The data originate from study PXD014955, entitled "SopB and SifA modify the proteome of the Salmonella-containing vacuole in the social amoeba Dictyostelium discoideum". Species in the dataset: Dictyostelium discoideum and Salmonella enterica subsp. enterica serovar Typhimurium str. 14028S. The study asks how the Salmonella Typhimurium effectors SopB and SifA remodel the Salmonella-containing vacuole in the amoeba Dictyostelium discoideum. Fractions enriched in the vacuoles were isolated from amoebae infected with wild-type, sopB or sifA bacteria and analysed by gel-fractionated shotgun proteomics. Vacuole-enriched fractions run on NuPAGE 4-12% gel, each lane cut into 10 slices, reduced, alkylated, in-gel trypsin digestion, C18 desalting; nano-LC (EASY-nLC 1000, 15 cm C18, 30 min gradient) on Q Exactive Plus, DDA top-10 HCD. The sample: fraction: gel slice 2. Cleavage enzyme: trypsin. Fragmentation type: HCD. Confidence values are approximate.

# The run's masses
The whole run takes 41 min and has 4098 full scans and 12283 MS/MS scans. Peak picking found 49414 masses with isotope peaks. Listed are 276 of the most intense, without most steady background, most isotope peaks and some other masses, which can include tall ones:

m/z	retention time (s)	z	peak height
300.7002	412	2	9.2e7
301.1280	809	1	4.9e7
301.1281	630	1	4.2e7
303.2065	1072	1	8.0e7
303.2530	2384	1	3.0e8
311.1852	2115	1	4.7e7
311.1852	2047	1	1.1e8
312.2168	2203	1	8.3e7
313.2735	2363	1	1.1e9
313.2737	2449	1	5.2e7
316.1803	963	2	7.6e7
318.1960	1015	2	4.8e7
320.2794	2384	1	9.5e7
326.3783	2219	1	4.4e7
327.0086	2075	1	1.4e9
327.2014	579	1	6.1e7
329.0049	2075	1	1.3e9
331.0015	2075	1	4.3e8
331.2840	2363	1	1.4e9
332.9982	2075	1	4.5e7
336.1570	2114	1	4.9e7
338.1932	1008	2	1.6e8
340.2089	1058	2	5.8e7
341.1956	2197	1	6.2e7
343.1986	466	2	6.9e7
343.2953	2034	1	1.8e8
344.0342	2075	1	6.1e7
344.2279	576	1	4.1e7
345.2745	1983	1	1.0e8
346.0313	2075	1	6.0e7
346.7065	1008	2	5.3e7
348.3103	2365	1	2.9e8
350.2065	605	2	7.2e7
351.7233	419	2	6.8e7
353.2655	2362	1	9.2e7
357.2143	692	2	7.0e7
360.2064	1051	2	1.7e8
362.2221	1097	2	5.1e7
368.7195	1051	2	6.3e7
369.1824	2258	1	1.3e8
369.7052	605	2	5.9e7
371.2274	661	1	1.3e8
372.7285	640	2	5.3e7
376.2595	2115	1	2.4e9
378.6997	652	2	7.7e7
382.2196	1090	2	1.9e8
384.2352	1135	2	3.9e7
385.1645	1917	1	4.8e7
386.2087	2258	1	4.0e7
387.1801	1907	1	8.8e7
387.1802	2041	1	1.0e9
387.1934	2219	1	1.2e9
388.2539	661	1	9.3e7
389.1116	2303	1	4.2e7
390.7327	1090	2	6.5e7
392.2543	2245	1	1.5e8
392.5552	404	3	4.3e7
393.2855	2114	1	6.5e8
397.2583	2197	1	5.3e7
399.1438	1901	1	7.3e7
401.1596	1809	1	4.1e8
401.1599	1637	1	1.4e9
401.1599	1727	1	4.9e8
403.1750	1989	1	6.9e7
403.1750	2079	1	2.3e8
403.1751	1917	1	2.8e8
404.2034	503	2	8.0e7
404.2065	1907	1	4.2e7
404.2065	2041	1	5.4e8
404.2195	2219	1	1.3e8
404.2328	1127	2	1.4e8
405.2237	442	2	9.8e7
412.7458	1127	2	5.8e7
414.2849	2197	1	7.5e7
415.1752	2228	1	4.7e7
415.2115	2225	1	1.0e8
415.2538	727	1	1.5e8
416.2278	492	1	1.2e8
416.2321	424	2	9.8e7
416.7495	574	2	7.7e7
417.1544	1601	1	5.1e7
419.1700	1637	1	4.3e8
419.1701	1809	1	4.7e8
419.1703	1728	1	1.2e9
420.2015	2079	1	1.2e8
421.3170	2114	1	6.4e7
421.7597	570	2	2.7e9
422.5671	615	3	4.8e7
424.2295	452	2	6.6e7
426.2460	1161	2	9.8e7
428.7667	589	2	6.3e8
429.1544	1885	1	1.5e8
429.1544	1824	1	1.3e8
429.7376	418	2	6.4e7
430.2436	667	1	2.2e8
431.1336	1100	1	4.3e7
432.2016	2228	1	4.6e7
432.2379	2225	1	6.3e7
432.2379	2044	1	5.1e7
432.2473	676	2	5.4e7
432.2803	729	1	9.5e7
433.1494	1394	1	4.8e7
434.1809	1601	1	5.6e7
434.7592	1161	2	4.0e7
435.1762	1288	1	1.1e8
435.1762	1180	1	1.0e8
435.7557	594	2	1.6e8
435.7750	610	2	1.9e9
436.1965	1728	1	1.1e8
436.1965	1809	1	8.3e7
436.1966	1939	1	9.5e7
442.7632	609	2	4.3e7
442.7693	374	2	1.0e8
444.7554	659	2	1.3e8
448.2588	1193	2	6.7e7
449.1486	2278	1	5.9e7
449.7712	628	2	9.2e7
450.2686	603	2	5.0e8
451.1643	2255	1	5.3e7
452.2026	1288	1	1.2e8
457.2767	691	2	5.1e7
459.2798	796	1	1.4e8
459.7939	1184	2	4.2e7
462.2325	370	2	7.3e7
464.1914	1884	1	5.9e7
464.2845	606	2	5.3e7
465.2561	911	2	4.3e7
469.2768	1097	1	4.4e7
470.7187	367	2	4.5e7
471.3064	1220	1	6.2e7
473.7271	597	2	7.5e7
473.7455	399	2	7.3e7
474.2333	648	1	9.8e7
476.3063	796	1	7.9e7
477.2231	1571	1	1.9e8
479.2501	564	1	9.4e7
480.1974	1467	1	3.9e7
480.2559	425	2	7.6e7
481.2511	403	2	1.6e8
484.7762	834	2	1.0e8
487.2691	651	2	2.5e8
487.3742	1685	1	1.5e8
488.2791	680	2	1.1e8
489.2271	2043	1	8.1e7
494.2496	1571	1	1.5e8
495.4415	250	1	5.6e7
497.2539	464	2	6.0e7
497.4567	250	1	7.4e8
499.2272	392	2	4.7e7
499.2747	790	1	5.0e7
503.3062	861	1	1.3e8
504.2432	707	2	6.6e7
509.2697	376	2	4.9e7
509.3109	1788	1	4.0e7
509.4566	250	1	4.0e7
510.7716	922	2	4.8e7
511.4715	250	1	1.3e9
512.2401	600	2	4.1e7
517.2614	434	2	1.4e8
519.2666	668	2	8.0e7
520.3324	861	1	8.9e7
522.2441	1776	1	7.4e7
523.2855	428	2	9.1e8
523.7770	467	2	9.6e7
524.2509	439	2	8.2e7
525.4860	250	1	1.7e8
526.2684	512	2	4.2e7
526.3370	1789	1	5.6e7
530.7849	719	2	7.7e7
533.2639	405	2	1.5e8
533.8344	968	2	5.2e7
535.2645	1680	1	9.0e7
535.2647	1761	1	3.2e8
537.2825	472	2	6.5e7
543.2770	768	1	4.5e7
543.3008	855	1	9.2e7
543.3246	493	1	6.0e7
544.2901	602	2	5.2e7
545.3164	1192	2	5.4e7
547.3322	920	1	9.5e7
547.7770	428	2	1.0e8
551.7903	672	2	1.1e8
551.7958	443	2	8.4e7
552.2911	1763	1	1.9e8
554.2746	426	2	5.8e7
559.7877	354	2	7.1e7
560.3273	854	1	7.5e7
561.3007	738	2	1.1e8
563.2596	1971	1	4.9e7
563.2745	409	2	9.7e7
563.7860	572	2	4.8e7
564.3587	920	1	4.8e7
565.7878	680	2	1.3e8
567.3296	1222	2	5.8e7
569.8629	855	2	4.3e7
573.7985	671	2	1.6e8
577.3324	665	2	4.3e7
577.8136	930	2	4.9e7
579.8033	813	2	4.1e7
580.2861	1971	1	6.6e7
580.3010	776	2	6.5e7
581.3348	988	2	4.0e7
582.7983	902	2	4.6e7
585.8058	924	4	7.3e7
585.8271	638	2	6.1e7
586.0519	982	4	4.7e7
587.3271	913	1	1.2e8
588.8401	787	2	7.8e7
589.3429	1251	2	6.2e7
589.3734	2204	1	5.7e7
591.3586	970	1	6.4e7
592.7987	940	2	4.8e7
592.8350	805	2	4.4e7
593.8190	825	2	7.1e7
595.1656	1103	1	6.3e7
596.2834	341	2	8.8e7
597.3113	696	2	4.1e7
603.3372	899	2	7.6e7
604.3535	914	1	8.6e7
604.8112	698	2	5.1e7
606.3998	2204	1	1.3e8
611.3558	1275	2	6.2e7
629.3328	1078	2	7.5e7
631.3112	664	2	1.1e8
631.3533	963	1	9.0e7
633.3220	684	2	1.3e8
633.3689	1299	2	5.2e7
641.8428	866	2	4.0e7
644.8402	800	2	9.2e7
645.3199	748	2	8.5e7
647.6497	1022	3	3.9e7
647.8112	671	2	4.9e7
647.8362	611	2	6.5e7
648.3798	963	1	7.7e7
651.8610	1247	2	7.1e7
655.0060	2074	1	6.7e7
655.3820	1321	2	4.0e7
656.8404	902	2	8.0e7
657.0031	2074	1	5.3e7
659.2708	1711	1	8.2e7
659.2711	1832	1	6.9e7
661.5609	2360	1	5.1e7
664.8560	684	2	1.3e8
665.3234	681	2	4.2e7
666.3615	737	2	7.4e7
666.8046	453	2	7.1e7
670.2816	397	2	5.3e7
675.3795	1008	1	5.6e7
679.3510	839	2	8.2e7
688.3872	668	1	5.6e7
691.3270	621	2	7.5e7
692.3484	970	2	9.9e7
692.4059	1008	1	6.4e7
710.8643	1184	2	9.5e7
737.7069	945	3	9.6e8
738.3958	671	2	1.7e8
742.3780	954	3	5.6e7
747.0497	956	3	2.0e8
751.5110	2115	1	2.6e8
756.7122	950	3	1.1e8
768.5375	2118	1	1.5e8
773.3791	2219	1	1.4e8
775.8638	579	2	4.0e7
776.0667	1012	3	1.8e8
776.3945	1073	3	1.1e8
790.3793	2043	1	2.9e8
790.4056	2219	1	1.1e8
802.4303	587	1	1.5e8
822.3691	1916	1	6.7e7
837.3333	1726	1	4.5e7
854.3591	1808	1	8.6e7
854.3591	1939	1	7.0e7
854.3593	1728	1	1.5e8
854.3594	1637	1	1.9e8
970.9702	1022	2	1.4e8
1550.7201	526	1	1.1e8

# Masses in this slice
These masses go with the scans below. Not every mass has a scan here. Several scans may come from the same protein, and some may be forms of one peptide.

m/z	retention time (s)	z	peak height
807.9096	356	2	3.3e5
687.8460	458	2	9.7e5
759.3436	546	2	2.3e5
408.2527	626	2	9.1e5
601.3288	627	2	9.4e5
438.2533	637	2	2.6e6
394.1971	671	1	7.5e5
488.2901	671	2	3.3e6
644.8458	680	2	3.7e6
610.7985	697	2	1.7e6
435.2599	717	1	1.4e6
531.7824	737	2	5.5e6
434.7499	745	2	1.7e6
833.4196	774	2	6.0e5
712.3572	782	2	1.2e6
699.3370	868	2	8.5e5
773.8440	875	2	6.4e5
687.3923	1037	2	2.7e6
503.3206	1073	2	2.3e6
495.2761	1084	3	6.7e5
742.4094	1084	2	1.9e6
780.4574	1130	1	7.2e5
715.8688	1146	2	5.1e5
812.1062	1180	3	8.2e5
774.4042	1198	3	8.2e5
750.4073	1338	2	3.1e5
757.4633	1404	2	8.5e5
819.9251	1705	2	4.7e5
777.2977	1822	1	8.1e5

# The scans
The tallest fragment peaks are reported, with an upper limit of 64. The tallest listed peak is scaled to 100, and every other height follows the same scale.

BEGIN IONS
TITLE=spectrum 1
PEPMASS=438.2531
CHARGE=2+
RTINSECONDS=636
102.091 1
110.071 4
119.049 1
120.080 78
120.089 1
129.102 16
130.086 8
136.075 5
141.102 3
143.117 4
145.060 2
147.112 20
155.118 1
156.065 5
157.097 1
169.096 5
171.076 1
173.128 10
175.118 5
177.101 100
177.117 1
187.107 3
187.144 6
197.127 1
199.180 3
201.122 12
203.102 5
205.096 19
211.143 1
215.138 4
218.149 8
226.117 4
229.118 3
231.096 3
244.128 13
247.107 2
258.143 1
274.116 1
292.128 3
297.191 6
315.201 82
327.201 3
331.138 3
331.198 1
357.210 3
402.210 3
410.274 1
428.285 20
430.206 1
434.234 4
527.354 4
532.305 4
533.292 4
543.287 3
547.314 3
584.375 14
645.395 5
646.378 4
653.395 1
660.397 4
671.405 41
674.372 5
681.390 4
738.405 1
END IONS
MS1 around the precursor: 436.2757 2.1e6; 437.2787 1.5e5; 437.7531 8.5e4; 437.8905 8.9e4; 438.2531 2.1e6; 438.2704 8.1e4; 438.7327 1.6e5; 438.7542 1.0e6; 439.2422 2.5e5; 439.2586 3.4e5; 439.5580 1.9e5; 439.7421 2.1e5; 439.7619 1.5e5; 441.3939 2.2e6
Plausible peptides: {"GFSGVLPAK": "confident"}
Source protein: Ubiquitin domain-containing protein (DDB_G0269462, Q55DZ2)
Matched peaks: 120.080: imm. F; 129.102: y1-H2O; 130.086: y1-NH3; 141.102: internal PA-CO; 145.060: internal SG; 147.112: y1; 157.097: internal GV; 169.096: internal PA; 177.101: a2; 201.122: y2-NH3; 205.096: b2; 211.143: internal LP; 218.149: y2; 226.117: internal SGV-H2O; 244.128: internal SGV; 274.116: b3-H2O; 292.128: b3; 297.191: y3-H2O; 315.201: y3; 327.201: y7-H2O++; 331.138: b4-H2O; 357.210: internal SGVL; 410.274: y4-H2O; 428.285: y4; 430.206: b5-H2O; 527.354: y5; 543.287: b6-H2O; 584.375: y6; 653.395: y7-H2O; 671.405: y7

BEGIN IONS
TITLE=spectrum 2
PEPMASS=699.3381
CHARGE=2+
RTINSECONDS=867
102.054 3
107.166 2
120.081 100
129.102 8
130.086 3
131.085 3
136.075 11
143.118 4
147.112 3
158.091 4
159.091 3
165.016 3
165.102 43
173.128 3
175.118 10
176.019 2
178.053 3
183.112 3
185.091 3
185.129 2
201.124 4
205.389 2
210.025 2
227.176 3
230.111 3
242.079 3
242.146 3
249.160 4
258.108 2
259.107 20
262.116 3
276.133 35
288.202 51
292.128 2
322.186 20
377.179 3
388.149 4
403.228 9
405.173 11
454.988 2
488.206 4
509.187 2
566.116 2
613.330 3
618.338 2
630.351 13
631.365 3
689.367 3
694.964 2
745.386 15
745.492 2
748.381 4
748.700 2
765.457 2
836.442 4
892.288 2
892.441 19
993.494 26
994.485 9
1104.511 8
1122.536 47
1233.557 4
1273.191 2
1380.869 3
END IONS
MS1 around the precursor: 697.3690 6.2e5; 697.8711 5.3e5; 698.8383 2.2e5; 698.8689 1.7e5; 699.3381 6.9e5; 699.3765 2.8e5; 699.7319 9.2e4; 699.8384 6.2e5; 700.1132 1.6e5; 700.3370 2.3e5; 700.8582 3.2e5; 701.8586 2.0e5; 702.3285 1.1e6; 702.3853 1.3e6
Plausible peptides: {"FQETFDQVDLR": "confident"}
Source protein: Sca1 complex scaffold protein scaA (scaA, Q54XY4)
Matched peaks: 102.054: imm. E; 120.081: imm. F; 158.091: y1-NH3; 175.118: y1; 230.111: internal QE-CO; 258.108: internal QE; 259.107: b2-NH3; 276.133: b2; 288.202: y2; 377.179: a3; 388.149: b3-NH3; 403.228: y3; 405.173: b3; 488.206: b4-H2O; 613.330: y5-NH3; 630.351: y5; 745.386: y6; 892.441: y7; 993.494: y8; 1122.536: y9; 1233.557: y10-NH3

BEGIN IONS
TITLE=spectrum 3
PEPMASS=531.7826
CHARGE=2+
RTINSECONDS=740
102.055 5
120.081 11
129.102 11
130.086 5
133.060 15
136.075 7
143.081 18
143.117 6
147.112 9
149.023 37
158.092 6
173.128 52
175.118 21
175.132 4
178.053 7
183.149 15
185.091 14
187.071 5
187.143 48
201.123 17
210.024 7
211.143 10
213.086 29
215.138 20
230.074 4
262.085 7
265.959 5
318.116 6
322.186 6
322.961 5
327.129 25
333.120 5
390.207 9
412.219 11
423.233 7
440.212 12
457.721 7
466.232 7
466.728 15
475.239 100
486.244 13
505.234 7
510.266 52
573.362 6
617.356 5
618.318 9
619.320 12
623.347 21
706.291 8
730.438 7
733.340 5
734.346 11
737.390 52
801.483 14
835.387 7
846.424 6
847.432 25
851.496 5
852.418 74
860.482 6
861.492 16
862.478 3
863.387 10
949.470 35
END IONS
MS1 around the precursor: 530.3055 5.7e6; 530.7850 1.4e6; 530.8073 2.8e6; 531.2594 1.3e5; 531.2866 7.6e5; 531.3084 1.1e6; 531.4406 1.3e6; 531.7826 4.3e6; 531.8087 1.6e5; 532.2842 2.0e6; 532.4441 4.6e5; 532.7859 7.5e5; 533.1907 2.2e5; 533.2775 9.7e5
Plausible peptides: {"LPDNLSTFR": "confident"}
Source protein: Ubiquitin domain-containing protein (DDB_G0269462, Q55DZ2)
Matched peaks: 120.081: imm. F; 158.092: y1-NH3; 173.128: internal LS-CO; 175.118: y1; 183.149: a2; 185.091: internal PD-CO; 201.123: internal LS; 211.143: b2; 213.086: internal PD; 230.074: internal DN; 322.186: y2; 327.129: internal PDN; 412.219: a4; 423.233: y3; 440.212: b4; 466.232: y8-H2O++; 466.728: y8-NH3++; 475.239: y8++; 510.266: y4; 623.347: y5; 737.390: y6; 835.387: y7-NH3; 852.418: y7; 949.470: y8
Likely interfering peptide: TLLDIDNTR (2+, m/z 530.78): 215.138: b2; 390.207: y3; 505.234: y4; 618.318: y5; 733.340: y6; 846.424: y7

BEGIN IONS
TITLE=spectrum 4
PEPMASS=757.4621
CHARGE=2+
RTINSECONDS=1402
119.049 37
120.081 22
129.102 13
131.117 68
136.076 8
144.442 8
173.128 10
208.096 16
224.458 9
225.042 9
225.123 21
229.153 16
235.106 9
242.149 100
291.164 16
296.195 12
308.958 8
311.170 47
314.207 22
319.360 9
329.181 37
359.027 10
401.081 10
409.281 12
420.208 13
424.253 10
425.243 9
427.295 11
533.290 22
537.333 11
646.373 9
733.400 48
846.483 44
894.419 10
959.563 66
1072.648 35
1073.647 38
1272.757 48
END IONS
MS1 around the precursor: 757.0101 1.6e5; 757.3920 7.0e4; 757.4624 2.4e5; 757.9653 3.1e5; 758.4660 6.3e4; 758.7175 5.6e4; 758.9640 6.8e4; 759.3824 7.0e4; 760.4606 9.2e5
Plausible peptides: {"LQSILILSLLESGK": "confident"}
Source protein: Ubiquitin domain-containing protein (DDB_G0269462, Q55DZ2)
Matched peaks: 129.102: y1-H2O; 225.123: b2-NH3; 242.149: b2; 291.164: y3; 296.195: internal SIL-H2O; 311.170: b3-H2O; 314.207: internal SIL; 329.181: b3; 420.208: y4; 424.253: b4-H2O; 425.243: b4-NH3; 533.290: y5; 537.333: b5-H2O; 646.373: y6; 733.400: y7; 846.483: y8; 959.563: y9; 1072.648: y10; 1073.647: y10 13C; 1272.757: y12

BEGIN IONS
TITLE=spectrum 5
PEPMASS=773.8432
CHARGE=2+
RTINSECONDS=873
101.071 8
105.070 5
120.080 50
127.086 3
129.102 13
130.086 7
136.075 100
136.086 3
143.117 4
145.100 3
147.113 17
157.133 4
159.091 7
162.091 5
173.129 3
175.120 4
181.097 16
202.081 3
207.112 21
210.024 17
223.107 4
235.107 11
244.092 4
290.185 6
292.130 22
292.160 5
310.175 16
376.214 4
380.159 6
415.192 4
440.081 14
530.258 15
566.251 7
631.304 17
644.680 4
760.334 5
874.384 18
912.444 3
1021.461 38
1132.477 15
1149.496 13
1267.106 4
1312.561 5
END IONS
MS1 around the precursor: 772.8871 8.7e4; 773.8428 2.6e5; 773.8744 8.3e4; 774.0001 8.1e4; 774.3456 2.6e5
Plausible peptides: {"FSYQFNETGYYK": "confident"}
Source protein: Ubiquitin domain-containing protein (DDB_G0269462, Q55DZ2)
Matched peaks: 101.071: imm. Q; 120.080: imm. F; 129.102: y1-H2O; 130.086: y1-NH3; 136.075: imm. Y; 147.113: y1; 207.112: a2; 235.107: b2; 244.092: internal NE; 292.130: internal YQ; 310.175: y2; 380.159: b3-H2O; 530.258: y4; 566.251: y9-H2O++; 631.304: y5; 874.384: y7; 1021.461: y8; 1132.477: y9-NH3; 1312.561: y10

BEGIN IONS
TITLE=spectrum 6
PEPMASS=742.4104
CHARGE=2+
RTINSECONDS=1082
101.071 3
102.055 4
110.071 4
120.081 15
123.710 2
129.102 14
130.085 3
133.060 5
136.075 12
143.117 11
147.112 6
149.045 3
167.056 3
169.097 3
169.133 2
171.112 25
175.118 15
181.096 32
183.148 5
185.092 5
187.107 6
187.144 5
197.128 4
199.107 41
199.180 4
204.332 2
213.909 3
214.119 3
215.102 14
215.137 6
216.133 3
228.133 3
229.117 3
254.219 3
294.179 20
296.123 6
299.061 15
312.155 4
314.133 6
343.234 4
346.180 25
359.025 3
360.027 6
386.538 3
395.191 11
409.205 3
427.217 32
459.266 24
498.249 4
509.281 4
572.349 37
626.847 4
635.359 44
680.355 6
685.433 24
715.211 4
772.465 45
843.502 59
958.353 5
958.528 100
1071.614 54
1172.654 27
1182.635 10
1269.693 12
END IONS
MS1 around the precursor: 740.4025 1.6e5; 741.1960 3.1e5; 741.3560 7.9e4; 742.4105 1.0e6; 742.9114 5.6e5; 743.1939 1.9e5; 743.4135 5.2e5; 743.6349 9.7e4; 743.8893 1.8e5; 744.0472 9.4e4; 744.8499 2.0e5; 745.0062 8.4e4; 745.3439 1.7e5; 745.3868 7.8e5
Plausible peptides: {"VDPTLDASIILGNR": "confident"}
Source protein: Ubiquitin domain-containing protein (DDB_G0269462, Q55DZ2)
Matched peaks: 143.117: internal LG-CO; 171.112: internal LG; 175.118: y1; 181.096: internal PT-H2O; 187.107: a2; 187.144: internal TL-CO; 197.128: internal TL-H2O; 199.107: internal PT; 215.102: b2; 215.137: internal TL; 229.117: internal LD; 296.123: internal DPT-H2O; 312.155: b3; 314.133: internal DPT; 346.180: y3; 395.191: b4-H2O; 427.217: internal DPTL; 459.266: y4; 572.349: y5; 626.847: y12-NH3++; 635.359: y12++; 685.433: y6; 772.465: y7; 843.502: y8; 958.528: y9; 1071.614: y10; 1172.654: y11

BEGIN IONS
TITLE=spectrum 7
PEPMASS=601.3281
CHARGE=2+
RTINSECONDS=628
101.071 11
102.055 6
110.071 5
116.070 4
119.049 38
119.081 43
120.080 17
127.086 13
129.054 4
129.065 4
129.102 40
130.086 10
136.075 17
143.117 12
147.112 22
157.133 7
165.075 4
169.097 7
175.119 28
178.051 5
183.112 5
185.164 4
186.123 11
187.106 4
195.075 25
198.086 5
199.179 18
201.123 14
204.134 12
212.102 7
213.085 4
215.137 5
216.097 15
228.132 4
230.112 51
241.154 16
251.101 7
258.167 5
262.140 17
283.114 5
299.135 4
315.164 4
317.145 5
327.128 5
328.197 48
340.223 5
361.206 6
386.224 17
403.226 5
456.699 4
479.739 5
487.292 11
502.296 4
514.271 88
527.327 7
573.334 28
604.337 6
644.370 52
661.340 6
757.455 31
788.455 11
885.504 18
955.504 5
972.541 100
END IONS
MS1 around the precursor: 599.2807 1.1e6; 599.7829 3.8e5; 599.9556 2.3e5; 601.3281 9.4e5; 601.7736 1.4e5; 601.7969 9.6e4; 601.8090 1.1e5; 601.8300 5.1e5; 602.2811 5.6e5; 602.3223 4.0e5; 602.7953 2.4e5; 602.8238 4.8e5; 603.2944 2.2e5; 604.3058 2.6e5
Plausible peptides: {"TQSQLAAVVER": "confident"}
Source protein: Sca1 complex scaffold protein scaA (scaA, Q54XY4)
Matched peaks: 101.071: imm. Q; 102.055: imm. E; 175.119: y1; 212.102: b2-H2O; 213.085: b2-NH3; 230.112: b2; 299.135: b3-H2O; 317.145: b3; 403.226: y3; 502.296: y4; 573.334: y5; 644.370: y6; 757.455: y7; 885.504: y8; 955.504: y9-NH3; 972.541: y9

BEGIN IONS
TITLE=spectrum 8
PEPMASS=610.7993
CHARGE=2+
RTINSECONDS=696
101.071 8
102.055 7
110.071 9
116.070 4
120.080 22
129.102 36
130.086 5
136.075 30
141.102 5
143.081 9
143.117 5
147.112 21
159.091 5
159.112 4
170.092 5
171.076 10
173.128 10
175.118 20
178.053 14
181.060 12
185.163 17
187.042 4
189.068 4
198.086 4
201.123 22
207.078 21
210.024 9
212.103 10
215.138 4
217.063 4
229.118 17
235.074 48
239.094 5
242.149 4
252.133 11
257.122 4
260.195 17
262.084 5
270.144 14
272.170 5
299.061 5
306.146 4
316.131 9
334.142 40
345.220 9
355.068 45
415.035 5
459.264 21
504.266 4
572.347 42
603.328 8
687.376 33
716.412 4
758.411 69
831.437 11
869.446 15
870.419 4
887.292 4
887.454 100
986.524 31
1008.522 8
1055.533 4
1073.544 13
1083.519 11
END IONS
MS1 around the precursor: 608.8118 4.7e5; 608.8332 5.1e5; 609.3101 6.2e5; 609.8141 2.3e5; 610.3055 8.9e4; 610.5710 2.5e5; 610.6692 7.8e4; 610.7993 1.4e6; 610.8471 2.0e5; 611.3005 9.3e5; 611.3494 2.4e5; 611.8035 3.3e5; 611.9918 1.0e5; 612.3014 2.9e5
Plausible peptides: {"M(ox)SVEADINGLR": "confident"}
Source protein: Keratin, type I cytoskeletal 14 (KRT14, P02533, Homo sapiens) (or a close relative), a common contaminant
Matched peaks: 102.055: imm. E; 171.076: b2-CH4SO; 175.118: y1; 201.123: internal VE-CO; 207.078: a2; 217.063: b2-H2O; 229.118: internal VE; 235.074: b2; 270.144: b3-CH4SO; 306.146: a3; 316.131: b3-H2O; 334.142: b3; 345.220: y3; 459.264: y4; 572.347: y5; 687.376: y6; 758.411: y7; 869.446: y8-H2O; 887.454: y8; 986.524: y9; 1073.544: y10

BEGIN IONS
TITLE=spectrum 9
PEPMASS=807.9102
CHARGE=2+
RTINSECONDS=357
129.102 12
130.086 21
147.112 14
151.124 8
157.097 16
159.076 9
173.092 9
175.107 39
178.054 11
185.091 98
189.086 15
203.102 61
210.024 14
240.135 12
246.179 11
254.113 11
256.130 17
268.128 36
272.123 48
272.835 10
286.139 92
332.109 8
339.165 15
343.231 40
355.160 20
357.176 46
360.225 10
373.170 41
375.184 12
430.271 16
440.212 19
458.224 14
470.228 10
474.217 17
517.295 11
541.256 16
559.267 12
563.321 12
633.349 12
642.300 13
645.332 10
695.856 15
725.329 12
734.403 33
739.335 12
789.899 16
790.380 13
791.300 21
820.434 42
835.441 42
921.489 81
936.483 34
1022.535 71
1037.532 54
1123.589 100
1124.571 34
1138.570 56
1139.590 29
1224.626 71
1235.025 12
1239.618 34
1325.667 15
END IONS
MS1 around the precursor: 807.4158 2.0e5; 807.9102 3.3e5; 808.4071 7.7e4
Plausible peptides: {"STTTTTTTTTTSSPVK": "confident"}
Source protein: Ras guanine nucleotide exchange factor glfB-like C-terminal domain-containing protein (DDB_G0282471, Q54SH1)
Matched peaks: 129.102: y1-H2O; 130.086: y1-NH3; 147.112: y1; 189.086: b2; 246.179: y2; 272.123: b3-H2O; 343.231: y3; 373.170: b4-H2O; 430.271: y4; 474.217: b5-H2O; 517.295: y5; 820.434: y8; 921.489: y9; 1022.535: y10; 1123.589: y11; 1224.626: y12; 1325.667: y13

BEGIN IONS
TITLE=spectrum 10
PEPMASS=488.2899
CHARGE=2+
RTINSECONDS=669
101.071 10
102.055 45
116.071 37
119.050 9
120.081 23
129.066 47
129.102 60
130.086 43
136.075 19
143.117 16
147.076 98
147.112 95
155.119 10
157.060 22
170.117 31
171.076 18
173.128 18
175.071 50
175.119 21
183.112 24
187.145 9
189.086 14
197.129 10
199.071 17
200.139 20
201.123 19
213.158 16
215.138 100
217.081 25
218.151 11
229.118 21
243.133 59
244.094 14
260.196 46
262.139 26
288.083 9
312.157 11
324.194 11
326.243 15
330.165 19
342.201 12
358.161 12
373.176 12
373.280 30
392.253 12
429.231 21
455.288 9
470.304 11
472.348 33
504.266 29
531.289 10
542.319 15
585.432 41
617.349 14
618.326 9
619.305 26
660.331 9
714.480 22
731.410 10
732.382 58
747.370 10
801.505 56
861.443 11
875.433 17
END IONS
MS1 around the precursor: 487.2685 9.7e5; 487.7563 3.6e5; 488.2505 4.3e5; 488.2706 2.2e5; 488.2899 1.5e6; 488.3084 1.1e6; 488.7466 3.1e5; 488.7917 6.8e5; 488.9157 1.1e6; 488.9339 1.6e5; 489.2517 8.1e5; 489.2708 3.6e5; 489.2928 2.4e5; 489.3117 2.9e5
Plausible peptides: {"SSSEIVLIK": "confident"}
Source protein: Ubiquitin domain-containing protein (DDB_G0269462, Q55DZ2)
Matched peaks: 102.055: imm. E; 129.102: y1-H2O; 130.086: y1-NH3; 147.076: a2; 147.112: y1; 157.060: b2-H2O; 175.071: b2; 244.094: b3-H2O; 260.196: y2; 312.157: internal SEI-H2O; 324.194: internal EIV-H2O; 326.243: internal IVL; 330.165: internal SEI; 342.201: internal EIV; 373.280: y3; 392.253: y7-H2O++; 429.231: internal SEIV; 455.288: internal EIVL; 472.348: y4; 585.432: y5; 714.480: y6; 801.505: y7

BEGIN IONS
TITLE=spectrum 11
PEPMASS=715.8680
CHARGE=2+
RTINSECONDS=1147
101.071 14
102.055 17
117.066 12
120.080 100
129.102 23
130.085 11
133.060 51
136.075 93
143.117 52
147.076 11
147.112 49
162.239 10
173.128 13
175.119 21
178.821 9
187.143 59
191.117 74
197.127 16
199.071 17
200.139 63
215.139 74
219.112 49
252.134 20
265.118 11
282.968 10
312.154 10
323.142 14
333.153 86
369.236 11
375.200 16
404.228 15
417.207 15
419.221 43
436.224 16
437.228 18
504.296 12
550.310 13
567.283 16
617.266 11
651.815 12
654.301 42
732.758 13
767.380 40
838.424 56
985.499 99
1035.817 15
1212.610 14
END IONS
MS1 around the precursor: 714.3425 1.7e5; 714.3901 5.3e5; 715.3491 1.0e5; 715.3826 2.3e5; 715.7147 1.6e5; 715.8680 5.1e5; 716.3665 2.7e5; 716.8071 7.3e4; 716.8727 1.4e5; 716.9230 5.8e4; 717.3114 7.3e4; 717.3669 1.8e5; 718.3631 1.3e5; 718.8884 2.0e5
Plausible peptides: {"AFNIFAISQYEK": "confident"}
Source protein: Ubiquitin domain-containing protein (DDB_G0269462, Q55DZ2)
Matched peaks: 101.071: imm. Q; 102.055: imm. E; 120.080: imm. F; 129.102: y1-H2O; 130.085: y1-NH3; 136.075: imm. Y; 147.112: y1; 191.117: a2; 219.112: b2; 333.153: b3; 375.200: y6-H2O++; 567.283: y4; 654.301: y5; 767.380: y6; 838.424: y7; 985.499: y8; 1212.610: y10

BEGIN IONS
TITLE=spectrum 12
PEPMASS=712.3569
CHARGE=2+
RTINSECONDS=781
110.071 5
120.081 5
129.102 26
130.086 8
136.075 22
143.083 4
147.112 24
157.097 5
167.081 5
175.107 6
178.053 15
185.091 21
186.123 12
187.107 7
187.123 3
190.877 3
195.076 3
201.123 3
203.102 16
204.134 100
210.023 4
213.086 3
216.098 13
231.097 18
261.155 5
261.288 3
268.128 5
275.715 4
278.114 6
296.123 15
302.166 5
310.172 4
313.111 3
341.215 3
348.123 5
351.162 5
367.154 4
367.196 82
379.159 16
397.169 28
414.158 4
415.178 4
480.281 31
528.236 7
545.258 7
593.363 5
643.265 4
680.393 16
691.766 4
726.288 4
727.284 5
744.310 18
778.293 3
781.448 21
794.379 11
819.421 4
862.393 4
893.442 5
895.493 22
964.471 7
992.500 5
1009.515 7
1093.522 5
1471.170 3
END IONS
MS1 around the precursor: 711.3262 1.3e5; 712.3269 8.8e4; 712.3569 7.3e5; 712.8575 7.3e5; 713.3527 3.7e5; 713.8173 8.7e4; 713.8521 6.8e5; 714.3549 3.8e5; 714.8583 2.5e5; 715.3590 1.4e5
Plausible peptides: {"(pyro)-QTTTNNTSLLYGK": "confident"}
Source protein: Ubiquitin domain-containing protein (DDB_G0269462, Q55DZ2)
Matched peaks: 129.102: y1-H2O; 130.086: y1-NH3; 136.075: imm. Y; 147.112: y1; 175.107: internal TT-CO; 185.091: a2; 186.123: y2-H2O; 187.107: y2-NH3; 195.076: b2-H2O; 201.123: internal SL; 203.102: internal TT; 204.134: y2; 213.086: b2; 216.098: internal TN; 296.123: b3-H2O; 367.196: y3; 397.169: b4-H2O; 415.178: b4; 480.281: y4; 593.363: y5; 643.265: b6; 680.393: y6; 727.284: b7-NH3; 744.310: b7; 781.448: y7; 895.493: y8; 992.500: y9-NH3; 1009.515: y9

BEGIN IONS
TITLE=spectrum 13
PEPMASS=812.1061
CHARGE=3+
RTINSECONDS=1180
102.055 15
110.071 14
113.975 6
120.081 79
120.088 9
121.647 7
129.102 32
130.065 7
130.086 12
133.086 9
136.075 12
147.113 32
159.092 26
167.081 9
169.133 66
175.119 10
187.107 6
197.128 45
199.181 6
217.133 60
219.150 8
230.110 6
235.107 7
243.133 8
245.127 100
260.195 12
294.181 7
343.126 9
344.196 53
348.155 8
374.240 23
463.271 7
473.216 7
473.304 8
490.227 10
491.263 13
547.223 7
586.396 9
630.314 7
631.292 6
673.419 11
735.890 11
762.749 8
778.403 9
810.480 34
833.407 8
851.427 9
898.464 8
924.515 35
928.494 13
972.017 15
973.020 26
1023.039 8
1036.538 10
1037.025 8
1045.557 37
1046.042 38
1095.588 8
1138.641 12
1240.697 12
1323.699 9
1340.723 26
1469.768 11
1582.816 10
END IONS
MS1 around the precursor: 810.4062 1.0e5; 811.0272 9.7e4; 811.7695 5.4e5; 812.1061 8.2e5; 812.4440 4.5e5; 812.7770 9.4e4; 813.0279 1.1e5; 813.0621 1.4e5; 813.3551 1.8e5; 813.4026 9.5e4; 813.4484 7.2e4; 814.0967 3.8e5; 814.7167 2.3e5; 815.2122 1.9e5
Plausible peptides: {"FPVFSSSVLETTTINHSLVNLK as its M+1 isotope": "confident"}
Source protein: Ubiquitin domain-containing protein (DDB_G0269462, Q55DZ2)
Matched peaks: 102.055: imm. E; 110.071: imm. H; 120.081: imm. F; 129.102: y1-H2O; 130.086: y1-NH3; 147.113: y1; 169.133: internal PV-CO; 187.107: internal SV; 197.128: internal PV; 217.133: a2; 235.107: internal FS; 243.133: internal LE; 245.127: b2; 260.195: y2; 344.196: b3; 374.240: y3; 463.271: a4; 473.304: y4; 491.263: b4; 586.396: y5; 673.419: y6; 762.749: y21+++; 810.480: y7; 833.407: b8-H2O; 851.427: b8; 924.515: y8; 928.494: y17++; 972.017: y18++; 1036.538: y19-H2O++; 1045.557: y19++; 1138.641: y10; 1469.768: y13

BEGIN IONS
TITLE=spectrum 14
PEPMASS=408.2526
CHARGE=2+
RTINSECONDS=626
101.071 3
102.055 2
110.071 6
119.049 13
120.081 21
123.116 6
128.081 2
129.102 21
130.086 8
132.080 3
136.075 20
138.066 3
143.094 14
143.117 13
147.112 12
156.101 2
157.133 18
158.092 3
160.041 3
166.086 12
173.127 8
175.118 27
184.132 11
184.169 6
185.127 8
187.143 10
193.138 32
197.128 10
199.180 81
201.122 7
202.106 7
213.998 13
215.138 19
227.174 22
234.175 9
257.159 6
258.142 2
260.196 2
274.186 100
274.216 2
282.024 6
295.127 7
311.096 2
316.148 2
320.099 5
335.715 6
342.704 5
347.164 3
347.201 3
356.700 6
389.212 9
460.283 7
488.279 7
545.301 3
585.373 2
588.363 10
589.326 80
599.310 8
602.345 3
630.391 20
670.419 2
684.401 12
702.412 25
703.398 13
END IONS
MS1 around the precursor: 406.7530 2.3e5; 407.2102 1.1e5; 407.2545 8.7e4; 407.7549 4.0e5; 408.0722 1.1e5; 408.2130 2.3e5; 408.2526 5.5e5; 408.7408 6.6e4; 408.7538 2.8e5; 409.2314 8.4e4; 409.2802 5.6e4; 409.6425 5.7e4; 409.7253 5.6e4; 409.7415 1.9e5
Plausible peptides: {"ILTVDVR": "confident"}
Source protein: Cyclic GMP-binding protein C (gbpC, Q8MVR1)
Matched peaks: 158.092: y1-NH3; 173.127: internal TV-CO; 175.118: y1; 187.143: internal LT-CO; 197.128: internal LT-H2O; 199.180: a2; 201.122: internal TV; 215.138: internal LT; 227.174: b2; 257.159: y2-NH3; 274.186: y2; 316.148: internal TVD; 342.704: y6-H2O++; 389.212: y3; 488.279: y4; 589.326: y5; 684.401: y6-H2O; 702.412: y6

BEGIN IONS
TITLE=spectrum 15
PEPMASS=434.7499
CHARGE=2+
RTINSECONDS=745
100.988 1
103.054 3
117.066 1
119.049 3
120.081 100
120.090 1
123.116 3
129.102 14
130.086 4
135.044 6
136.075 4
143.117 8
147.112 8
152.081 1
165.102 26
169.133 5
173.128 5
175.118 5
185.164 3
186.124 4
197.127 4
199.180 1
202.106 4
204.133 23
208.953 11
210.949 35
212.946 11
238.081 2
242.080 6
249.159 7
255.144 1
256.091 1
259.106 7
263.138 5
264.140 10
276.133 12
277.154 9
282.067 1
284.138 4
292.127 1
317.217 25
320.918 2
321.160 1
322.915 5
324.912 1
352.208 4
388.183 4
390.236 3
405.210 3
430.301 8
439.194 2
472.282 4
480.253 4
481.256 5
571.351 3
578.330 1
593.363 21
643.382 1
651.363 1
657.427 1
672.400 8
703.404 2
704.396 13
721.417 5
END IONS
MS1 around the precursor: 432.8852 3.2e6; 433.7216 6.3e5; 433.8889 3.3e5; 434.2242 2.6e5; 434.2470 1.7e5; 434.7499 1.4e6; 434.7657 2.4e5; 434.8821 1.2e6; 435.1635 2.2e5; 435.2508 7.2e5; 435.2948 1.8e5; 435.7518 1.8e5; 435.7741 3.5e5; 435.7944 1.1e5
Plausible peptides: {"FQYLLGK": "confident"}
Source protein: Ubiquitin domain-containing protein (DDB_G0269462, Q55DZ2)
Matched peaks: 120.081: imm. F; 129.102: y1-H2O; 130.086: y1-NH3; 136.075: imm. Y; 147.112: y1; 186.124: y2-H2O; 204.133: y2; 249.159: internal YL-CO; 259.106: b2-NH3; 276.133: b2; 277.154: internal YL; 292.127: internal QY; 317.217: y3; 390.236: internal YLL; 405.210: internal QYL; 430.301: y4; 439.194: b3; 593.363: y5; 704.396: y6-NH3; 721.417: y6

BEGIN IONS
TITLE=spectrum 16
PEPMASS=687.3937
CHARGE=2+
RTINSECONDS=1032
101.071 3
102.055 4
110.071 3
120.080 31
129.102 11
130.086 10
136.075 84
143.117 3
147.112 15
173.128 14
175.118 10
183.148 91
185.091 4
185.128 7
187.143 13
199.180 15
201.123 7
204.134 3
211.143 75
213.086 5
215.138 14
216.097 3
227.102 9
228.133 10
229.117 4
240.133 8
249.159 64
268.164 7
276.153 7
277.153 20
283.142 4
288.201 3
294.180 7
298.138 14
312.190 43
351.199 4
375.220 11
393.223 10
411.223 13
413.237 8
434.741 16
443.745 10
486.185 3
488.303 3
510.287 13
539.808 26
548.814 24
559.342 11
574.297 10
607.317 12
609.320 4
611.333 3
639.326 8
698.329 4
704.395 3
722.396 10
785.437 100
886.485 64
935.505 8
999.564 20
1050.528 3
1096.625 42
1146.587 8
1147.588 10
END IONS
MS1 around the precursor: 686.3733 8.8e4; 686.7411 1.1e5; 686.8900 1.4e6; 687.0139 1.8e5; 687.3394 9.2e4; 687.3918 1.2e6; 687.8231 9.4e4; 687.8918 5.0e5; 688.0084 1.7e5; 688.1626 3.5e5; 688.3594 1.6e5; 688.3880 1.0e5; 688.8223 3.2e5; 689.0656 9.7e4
Plausible peptides: unidentified

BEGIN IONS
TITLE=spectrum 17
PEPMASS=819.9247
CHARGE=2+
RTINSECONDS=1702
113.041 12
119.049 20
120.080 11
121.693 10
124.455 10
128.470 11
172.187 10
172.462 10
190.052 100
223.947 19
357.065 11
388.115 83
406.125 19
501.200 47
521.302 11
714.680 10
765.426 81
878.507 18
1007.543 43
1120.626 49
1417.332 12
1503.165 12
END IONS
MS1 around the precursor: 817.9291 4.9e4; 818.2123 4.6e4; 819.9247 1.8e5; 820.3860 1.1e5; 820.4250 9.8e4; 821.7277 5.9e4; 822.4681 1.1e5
Plausible peptides: {"(ac)-M(ox)ESLIELPFNFLK": "confident"}
Source protein: Uncharacterized protein (DDB_G0279173, Q54X66)
Matched peaks: 120.080: imm. F; 190.052: b1; 388.115: b3-H2O; 406.125: b3; 501.200: b4-H2O; 521.302: y4; 765.426: y6; 878.507: y7; 1007.543: y8; 1120.626: y9

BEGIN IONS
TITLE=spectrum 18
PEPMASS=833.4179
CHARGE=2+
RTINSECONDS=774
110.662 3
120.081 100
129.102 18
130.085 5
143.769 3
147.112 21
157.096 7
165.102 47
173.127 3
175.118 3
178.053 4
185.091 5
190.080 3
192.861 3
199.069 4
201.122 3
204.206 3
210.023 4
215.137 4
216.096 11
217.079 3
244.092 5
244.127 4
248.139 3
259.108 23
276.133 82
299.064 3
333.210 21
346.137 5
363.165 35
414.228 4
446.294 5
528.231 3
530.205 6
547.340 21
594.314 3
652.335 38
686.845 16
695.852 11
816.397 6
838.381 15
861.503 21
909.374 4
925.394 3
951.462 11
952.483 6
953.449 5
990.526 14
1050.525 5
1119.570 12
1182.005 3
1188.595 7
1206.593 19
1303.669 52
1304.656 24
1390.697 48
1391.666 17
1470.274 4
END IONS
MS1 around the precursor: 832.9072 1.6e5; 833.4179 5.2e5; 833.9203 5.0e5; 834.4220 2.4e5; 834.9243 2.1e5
Plausible peptides: {"FQSPSEESNITISVK": "confident"}
Source protein: Ubiquitin domain-containing protein (DDB_G0269462, Q55DZ2)
Matched peaks: 120.081: imm. F; 129.102: y1-H2O; 130.085: y1-NH3; 147.112: y1; 157.096: internal SP-CO; 173.127: internal IS-CO; 185.091: internal SP; 199.069: internal SE-H2O; 201.122: internal IS; 215.137: internal IT; 216.096: internal QS; 217.079: internal SE; 248.139: a2; 259.108: b2-NH3; 276.133: b2; 333.210: y3; 346.137: b3-NH3; 363.165: b3; 446.294: y4; 530.205: internal PSEES; 547.340: y5; 652.335: y12++; 686.845: y13-H2O++; 695.852: y13++; 861.503: y8; 990.526: y9; 1119.570: y10; 1188.595: y11-H2O; 1303.669: y12; 1390.697: y13

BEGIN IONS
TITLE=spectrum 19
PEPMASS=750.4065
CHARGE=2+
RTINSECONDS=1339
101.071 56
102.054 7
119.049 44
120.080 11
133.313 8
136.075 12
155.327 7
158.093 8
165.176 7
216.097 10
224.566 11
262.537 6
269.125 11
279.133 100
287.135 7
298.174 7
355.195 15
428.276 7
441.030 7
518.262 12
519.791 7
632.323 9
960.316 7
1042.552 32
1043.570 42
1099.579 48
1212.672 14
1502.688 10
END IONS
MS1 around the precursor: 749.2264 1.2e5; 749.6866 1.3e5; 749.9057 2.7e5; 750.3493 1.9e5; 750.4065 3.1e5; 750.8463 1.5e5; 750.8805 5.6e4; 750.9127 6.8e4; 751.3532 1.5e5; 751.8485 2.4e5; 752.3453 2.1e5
Plausible peptides: {"ASQLGPSILYFFR as its M+1 isotope": "probable"}
Source protein: WD-40 repeat-containing protein (DG1104, B0G145)
Matched peaks: 101.071: imm. Q; 120.080: imm. F; 136.075: imm. Y; 158.093: y1-NH3; 269.125: b3-H2O; 287.135: b3; 298.174: internal PSI; 355.195: internal LGPS; 632.323: y4; 1042.552: y8; 1099.579: y9; 1212.672: y10

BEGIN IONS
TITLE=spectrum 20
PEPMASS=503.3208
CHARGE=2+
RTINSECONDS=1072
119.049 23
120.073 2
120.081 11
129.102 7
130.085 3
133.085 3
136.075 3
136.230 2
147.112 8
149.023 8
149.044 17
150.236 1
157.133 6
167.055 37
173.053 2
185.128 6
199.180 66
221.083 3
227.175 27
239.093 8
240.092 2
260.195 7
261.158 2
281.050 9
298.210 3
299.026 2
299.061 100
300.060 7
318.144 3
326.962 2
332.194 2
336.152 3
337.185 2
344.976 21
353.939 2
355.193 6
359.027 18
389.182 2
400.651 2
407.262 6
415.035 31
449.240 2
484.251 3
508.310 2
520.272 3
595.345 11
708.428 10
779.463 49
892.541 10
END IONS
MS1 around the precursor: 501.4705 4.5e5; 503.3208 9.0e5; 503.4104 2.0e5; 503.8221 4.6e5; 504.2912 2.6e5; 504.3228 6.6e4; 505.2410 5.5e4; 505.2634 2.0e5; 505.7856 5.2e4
Plausible peptides: {"LLALSTFIK": "confident"}
Source protein: Ubiquitin domain-containing protein (DDB_G0269462, Q55DZ2)
Matched peaks: 120.081: imm. F; 129.102: y1-H2O; 130.085: y1-NH3; 147.112: y1; 199.180: a2; 227.175: b2; 260.195: y2; 298.210: b3; 318.144: internal STF-H2O; 336.152: internal STF; 407.262: y3; 449.240: internal LSTF; 508.310: y4; 595.345: y5; 708.428: y6; 779.463: y7; 892.541: y8

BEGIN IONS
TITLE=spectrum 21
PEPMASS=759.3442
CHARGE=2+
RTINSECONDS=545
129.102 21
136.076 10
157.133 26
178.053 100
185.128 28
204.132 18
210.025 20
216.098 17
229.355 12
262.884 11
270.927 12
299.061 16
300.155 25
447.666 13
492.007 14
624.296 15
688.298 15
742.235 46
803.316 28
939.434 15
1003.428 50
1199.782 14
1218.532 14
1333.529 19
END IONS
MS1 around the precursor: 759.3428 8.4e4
Plausible peptides: {"LADSQSLDSSM(ox)YGK": "probable"}
Source protein: Sca1 complex scaffold protein scaA (scaA, Q54XY4)
Matched peaks: 129.102: y1-H2O; 136.076: imm. Y; 157.133: a2; 185.128: b2; 204.132: y2; 300.155: b3; 624.296: y6-CH4SO; 688.298: y6; 803.316: y7; 939.434: y9-CH4SO; 1003.428: y9; 1218.532: y11

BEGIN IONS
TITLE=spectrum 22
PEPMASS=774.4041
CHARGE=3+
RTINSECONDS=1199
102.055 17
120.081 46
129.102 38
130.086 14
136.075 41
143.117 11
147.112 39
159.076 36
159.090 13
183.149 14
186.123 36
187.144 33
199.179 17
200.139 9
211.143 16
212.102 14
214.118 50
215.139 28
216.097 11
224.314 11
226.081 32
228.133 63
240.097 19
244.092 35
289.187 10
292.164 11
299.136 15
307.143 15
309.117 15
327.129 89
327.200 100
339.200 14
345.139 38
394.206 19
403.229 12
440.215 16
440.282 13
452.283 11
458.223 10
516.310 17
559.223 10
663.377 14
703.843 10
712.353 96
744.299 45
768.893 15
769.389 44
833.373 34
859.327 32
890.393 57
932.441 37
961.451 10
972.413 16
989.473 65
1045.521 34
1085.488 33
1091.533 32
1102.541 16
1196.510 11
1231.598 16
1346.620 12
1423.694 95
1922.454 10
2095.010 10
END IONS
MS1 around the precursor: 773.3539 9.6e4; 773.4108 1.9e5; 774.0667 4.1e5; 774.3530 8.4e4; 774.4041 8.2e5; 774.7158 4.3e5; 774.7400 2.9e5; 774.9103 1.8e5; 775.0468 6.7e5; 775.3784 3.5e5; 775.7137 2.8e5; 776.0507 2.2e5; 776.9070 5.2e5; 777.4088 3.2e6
Plausible peptides: {"ENTIINVIPIQLIDGQHDC(cam)K as its M+1 isotope": "confident"}
Source protein: Ubiquitin domain-containing protein (DDB_G0269462, Q55DZ2)
Matched peaks: 102.055: a1; 129.102: y1-H2O; 130.086: y1-NH3; 147.112: y1; 216.097: a2; 226.081: b2-H2O; 244.092: b2; 307.143: y2; 327.129: b3-H2O; 327.200: internal INV; 339.200: internal PIQ; 345.139: b3; 440.215: b4-H2O; 440.282: internal IINV; 452.283: internal IPIQ; 458.223: b4; 559.223: y4; 703.843: y12-NH3++; 712.353: y12++; 744.299: y6; 768.893: y13++; 769.389: y13++ 13C; 859.327: y7; 972.413: y8; 1085.488: y9; 1423.694: y12

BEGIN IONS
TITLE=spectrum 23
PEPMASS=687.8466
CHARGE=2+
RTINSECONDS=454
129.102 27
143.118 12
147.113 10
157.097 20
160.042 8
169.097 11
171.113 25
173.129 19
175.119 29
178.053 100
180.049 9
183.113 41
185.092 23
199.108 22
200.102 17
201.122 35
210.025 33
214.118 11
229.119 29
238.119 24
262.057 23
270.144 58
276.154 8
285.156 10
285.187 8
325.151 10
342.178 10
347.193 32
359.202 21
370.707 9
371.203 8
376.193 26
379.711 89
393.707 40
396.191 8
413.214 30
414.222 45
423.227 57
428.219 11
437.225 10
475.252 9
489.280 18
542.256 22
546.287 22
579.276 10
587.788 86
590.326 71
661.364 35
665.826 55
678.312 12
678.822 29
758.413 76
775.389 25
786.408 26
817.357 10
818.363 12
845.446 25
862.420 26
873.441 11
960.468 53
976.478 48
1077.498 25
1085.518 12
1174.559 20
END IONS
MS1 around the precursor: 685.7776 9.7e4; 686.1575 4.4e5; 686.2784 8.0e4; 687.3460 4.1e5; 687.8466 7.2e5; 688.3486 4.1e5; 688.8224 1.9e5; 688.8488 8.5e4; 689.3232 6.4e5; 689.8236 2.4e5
Plausible peptides: {"ISPTNSSSLESPR": "confident"}
Source protein: Sca1 complex scaffold protein scaA (scaA, Q54XY4)
Matched peaks: 173.129: a2; 175.119: y1; 183.113: b2-H2O; 201.122: b2; 342.178: y3-NH3; 359.202: y3; 579.276: y11-NH3++; 587.788: y11++; 775.389: y7; 862.420: y8; 976.478: y9; 1077.498: y10; 1085.518: b11-H2O; 1174.559: y11

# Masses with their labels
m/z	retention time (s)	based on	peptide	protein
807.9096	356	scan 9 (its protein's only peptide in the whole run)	STTTTTTTTTTSSPVK	Ras guanine nucleotide exchange factor glfB-like C-terminal domain-containing protein (Q54SH1) (rests on one peptide)
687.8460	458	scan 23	ISPTNSSSLESPR	scaA
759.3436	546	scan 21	LADSQSLDSSM(ox)YGK	scaA
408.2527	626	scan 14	ILTVDVR	gbpC
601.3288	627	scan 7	TQSQLAAVVER	scaA
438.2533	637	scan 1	GFSGVLPAK	Ubiquitin domain-containing protein (Q55DZ2)
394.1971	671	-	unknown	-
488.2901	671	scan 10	SSSEIVLIK	Ubiquitin domain-containing protein (Q55DZ2)
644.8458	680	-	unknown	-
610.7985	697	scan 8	M(ox)SVEADINGLR	KRT14 of Homo sapiens (or a close relative), a contaminant
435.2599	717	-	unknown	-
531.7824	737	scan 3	LPDNLSTFR	Ubiquitin domain-containing protein (Q55DZ2)
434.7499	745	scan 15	FQYLLGK	Ubiquitin domain-containing protein (Q55DZ2)
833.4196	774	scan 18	FQSPSEESNITISVK	Ubiquitin domain-containing protein (Q55DZ2)
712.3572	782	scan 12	(pyro)-QTTTNNTSLLYGK	Ubiquitin domain-containing protein (Q55DZ2)
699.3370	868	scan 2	FQETFDQVDLR	scaA
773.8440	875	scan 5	FSYQFNETGYYK	Ubiquitin domain-containing protein (Q55DZ2)
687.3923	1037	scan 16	unknown	-
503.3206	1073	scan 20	LLALSTFIK	Ubiquitin domain-containing protein (Q55DZ2)
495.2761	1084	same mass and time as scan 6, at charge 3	VDPTLDASIILGNR	Ubiquitin domain-containing protein (Q55DZ2)
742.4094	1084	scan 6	VDPTLDASIILGNR	Ubiquitin domain-containing protein (Q55DZ2)
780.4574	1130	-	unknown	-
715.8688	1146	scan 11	AFNIFAISQYEK	Ubiquitin domain-containing protein (Q55DZ2)
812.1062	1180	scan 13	FPVFSSSVLETTTINHSLVNLK as its M+1 isotope	Ubiquitin domain-containing protein (Q55DZ2)
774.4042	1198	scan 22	ENTIINVIPIQLIDGQHDC(cam)K as its M+1 isotope	Ubiquitin domain-containing protein (Q55DZ2)
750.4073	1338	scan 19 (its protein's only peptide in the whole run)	ASQLGPSILYFFR as its M+1 isotope	WD-40 repeat-containing protein (B0G145) (rests on one peptide)
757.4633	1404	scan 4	LQSILILSLLESGK	Ubiquitin domain-containing protein (Q55DZ2)
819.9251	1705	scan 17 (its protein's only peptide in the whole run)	(ac)-M(ox)ESLIELPFNFLK	Uncharacterized protein (Q54X66) (rests on one peptide)
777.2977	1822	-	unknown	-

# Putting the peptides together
- Scans 1, 3, 4, 5, 6, 10, 11, 12, 13, 15, 18, 20 and 22: 13 peptides of Ubiquitin domain-containing protein (DDB_G0269462, Q55DZ2). These scans cover residues 1226-1237, 1279-1291, 1337-1356, 1418-1432, 1641-1649, 1721-1729, 1772-1793, 1852-1860, 1965-1971, 2055-2068, 2101-2112, 2120-2133 and 2329-2337 of its 2337 residues.
- Scans 2, 7, 21 and 23: 4 peptides of Sca1 complex scaffold protein scaA (scaA, Q54XY4). These scans cover residues 384-397, 829-839 and 936-959 of its 1582 residues.